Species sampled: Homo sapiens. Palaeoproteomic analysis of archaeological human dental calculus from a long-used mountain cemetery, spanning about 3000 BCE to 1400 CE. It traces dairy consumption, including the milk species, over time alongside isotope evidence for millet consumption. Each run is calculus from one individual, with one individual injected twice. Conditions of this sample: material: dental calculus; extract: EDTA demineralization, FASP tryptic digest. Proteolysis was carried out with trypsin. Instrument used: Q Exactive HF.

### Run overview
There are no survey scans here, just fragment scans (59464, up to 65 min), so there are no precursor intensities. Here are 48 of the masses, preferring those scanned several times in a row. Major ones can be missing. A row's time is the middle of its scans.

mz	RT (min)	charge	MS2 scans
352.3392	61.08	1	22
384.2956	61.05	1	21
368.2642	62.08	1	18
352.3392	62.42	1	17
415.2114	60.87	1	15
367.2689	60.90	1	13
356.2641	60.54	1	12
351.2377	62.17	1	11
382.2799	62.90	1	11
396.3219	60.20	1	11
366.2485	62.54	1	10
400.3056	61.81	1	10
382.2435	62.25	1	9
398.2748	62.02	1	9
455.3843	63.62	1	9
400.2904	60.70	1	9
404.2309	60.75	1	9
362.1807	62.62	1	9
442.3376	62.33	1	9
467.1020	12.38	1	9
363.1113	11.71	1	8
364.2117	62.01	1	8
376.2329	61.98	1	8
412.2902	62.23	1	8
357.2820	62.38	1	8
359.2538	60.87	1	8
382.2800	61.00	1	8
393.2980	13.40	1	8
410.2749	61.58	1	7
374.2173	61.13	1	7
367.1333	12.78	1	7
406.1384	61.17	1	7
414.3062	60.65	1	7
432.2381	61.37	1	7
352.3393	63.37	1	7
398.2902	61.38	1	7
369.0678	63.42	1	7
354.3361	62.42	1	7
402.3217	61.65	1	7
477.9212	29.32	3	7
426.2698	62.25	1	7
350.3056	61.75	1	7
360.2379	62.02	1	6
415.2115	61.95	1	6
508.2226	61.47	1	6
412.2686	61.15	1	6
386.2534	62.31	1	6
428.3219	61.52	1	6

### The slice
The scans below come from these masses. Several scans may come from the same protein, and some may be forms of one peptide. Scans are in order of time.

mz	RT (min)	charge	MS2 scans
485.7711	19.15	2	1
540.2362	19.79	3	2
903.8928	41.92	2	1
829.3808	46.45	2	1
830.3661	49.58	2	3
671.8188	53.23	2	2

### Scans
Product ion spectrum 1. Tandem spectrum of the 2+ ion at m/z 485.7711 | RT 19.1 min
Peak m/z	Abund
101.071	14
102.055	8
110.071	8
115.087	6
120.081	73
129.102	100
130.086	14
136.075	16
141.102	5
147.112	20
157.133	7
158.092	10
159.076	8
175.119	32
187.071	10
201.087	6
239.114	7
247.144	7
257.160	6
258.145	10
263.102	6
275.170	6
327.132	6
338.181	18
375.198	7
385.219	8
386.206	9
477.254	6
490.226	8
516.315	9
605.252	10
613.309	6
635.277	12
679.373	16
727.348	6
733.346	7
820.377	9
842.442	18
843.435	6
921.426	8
Peptide call: KYYLQGAK
Estimated confidence: 99%
Annotated peaks: 129.102 y1-H2O, 147.112 y1, 842.442 y7, 136.075 imm(Y), 679.373 y6, 101.071 imm(Q), 130.086 y1-NH3, 258.145 y3-NH3, 386.206 y4-NH3, 516.315 y5, 385.219 y4-H2O, 257.160 y3-H2O, 477.254 precursor-NH3++, 275.170 y3

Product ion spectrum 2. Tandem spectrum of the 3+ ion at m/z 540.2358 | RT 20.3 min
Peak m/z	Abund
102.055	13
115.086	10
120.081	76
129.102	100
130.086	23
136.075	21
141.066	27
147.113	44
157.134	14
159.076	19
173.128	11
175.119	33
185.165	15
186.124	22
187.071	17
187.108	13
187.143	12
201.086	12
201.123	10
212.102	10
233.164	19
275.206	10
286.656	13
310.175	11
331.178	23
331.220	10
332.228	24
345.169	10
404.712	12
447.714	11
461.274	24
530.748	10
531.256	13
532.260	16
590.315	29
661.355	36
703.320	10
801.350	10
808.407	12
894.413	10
Peptide call: ADDKETC(triox)FAEEGKK
Estimated confidence: 85%
Annotated peaks: 129.102 y1-H2O, 120.081 imm(F), 147.113 y1, 661.355 y6, 590.315 y5, 461.274 y4, 332.228 y3, 331.178 y6++, 130.086 y1-NH3, 186.124 int. GK, 159.076 a2, 187.071 b2, 102.055 imm(E), 286.656 y5-H2O++, 201.086 int. AE, 808.407 y7, 404.712 y7++, 275.206 y2

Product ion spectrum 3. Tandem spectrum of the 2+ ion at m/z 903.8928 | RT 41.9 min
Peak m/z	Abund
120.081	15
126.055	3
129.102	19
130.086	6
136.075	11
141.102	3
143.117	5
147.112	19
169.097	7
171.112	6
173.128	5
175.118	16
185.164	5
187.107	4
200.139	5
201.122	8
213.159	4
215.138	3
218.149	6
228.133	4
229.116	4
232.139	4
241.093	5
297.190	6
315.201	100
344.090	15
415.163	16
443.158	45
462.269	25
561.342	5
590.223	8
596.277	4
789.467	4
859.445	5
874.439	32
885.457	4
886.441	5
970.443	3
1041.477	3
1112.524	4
Peptide call: AVM(ox)DDFAAFVEKC(cam)C(cam)K
Estimated confidence: 90%
Annotated peaks: 129.102 y1-H2O, 147.112 y1, 415.163 b4-H2O, 120.081 imm(F), 171.112 b2, 130.086 y1-NH3, 143.117 a2, 1112.524 y9, 1041.477 y8, 970.443 y7

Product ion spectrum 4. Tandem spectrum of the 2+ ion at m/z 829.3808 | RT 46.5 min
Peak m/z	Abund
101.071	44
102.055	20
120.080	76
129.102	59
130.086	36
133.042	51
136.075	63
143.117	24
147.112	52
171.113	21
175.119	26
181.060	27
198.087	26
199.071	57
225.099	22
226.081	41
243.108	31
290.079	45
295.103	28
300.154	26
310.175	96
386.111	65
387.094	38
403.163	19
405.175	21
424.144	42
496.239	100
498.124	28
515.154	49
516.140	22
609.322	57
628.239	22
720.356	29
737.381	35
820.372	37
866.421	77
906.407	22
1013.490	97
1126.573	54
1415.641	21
Peptide call: QNC(cam)ELFEQLGEYK
Estimated confidence: 99%
Annotated peaks: 496.239 y4, 1013.490 y8, 310.175 y2, 866.421 y7, 120.080 imm(F), 386.111 b3-NH3, 136.075 imm(Y), 129.102 y1-H2O, 609.322 y5, 1126.573 y9, 147.112 y1, 133.042 imm(C(cam)), 515.154 b4-NH3, 290.079 int. C(cam)E, 101.071 a1, 226.081 b2-NH3, 820.372 precursor-H2O++, 130.086 y1-NH3, 737.381 y6, 243.108 b2, 720.356 y6-NH3, 300.154 int. LGE, 143.117 int. LG-CO, 628.239 b5-NH3, 225.099 b2-H2O, 405.175 int. FEQ, 1415.641 y11, 171.113 int. LG, 102.055 imm(E), 403.163 int. C(cam)EL

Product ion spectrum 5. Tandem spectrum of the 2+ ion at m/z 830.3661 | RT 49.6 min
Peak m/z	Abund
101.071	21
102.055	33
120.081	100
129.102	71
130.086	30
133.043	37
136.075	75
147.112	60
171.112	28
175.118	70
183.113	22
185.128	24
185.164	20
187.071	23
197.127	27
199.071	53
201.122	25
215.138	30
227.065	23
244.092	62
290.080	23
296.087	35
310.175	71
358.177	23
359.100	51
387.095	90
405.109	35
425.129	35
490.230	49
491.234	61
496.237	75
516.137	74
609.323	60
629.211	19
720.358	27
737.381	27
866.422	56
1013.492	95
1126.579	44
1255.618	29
Against scan 4, this peptide measures about 1.97 Da heavier. Recurring here: scan 4's y1, y2, y4, y5, y6, y7, y8 and y9.
Peptide call: Q(deam)N(deam)C(cam)ELFEQLGEYK
Estimated confidence: 95%
Annotated peaks: 120.081 imm(F), 1013.492 y8, 387.095 b3-H2O, 136.075 imm(Y), 496.237 y4, 516.137 b4-H2O, 310.175 y2, 129.102 y1-H2O, 147.112 y1, 609.323 y5, 866.422 y7, 1126.579 y9, 133.043 imm(C(cam)), 405.109 b3, 102.055 a1, 130.086 y1-NH3, 1255.618 y10, 171.112 int. LG, 737.381 y6, 720.358 y6-NH3, 187.071 int. GE, 290.080 int. C(cam)E, 227.065 b2-H2O, 101.071 imm(Q)

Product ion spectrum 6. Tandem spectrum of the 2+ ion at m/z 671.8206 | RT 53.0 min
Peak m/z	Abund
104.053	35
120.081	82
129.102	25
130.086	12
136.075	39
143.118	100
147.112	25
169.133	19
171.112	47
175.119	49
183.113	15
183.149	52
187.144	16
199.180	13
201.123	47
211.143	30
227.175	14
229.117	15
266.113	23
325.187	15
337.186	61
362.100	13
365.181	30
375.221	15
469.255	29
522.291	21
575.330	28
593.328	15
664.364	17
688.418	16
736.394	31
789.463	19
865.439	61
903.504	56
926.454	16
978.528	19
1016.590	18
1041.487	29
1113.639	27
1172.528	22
Peptide call: AVMDDFAAFVEK
Estimated confidence: 99%
Annotated peaks: 143.118 a2, 120.081 imm(F), 171.112 b2, 104.053 imm(M), 1041.487 y9, 129.102 y1-H2O, 147.112 y1, 1172.528 y10, 522.291 y4, 664.364 y6, 926.454 y8, 375.221 y3, 593.328 y5, 362.100 int. MDD, 130.086 y1-NH3

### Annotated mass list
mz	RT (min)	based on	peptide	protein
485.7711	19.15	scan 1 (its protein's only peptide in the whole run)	KYYLQGAK	ITIH4 (rests on one peptide)
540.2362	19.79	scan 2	ADDKETC(triox)FAEEGKK	ALB
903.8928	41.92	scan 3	AVM(ox)DDFAAFVEKC(cam)C(cam)K	ALB
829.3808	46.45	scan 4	QNC(cam)ELFEQLGEYK	ALB
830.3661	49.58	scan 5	Q(deam)N(deam)C(cam)ELFEQLGEYK	ALB
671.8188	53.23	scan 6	AVMDDFAAFVEK	ALB

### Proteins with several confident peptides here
- Scans 2, 3, 4, 5 and 6: 4 peptides of Albumin (ALB, P02768). These scans cover residues 414-426 and 570-598 of its 609 residues.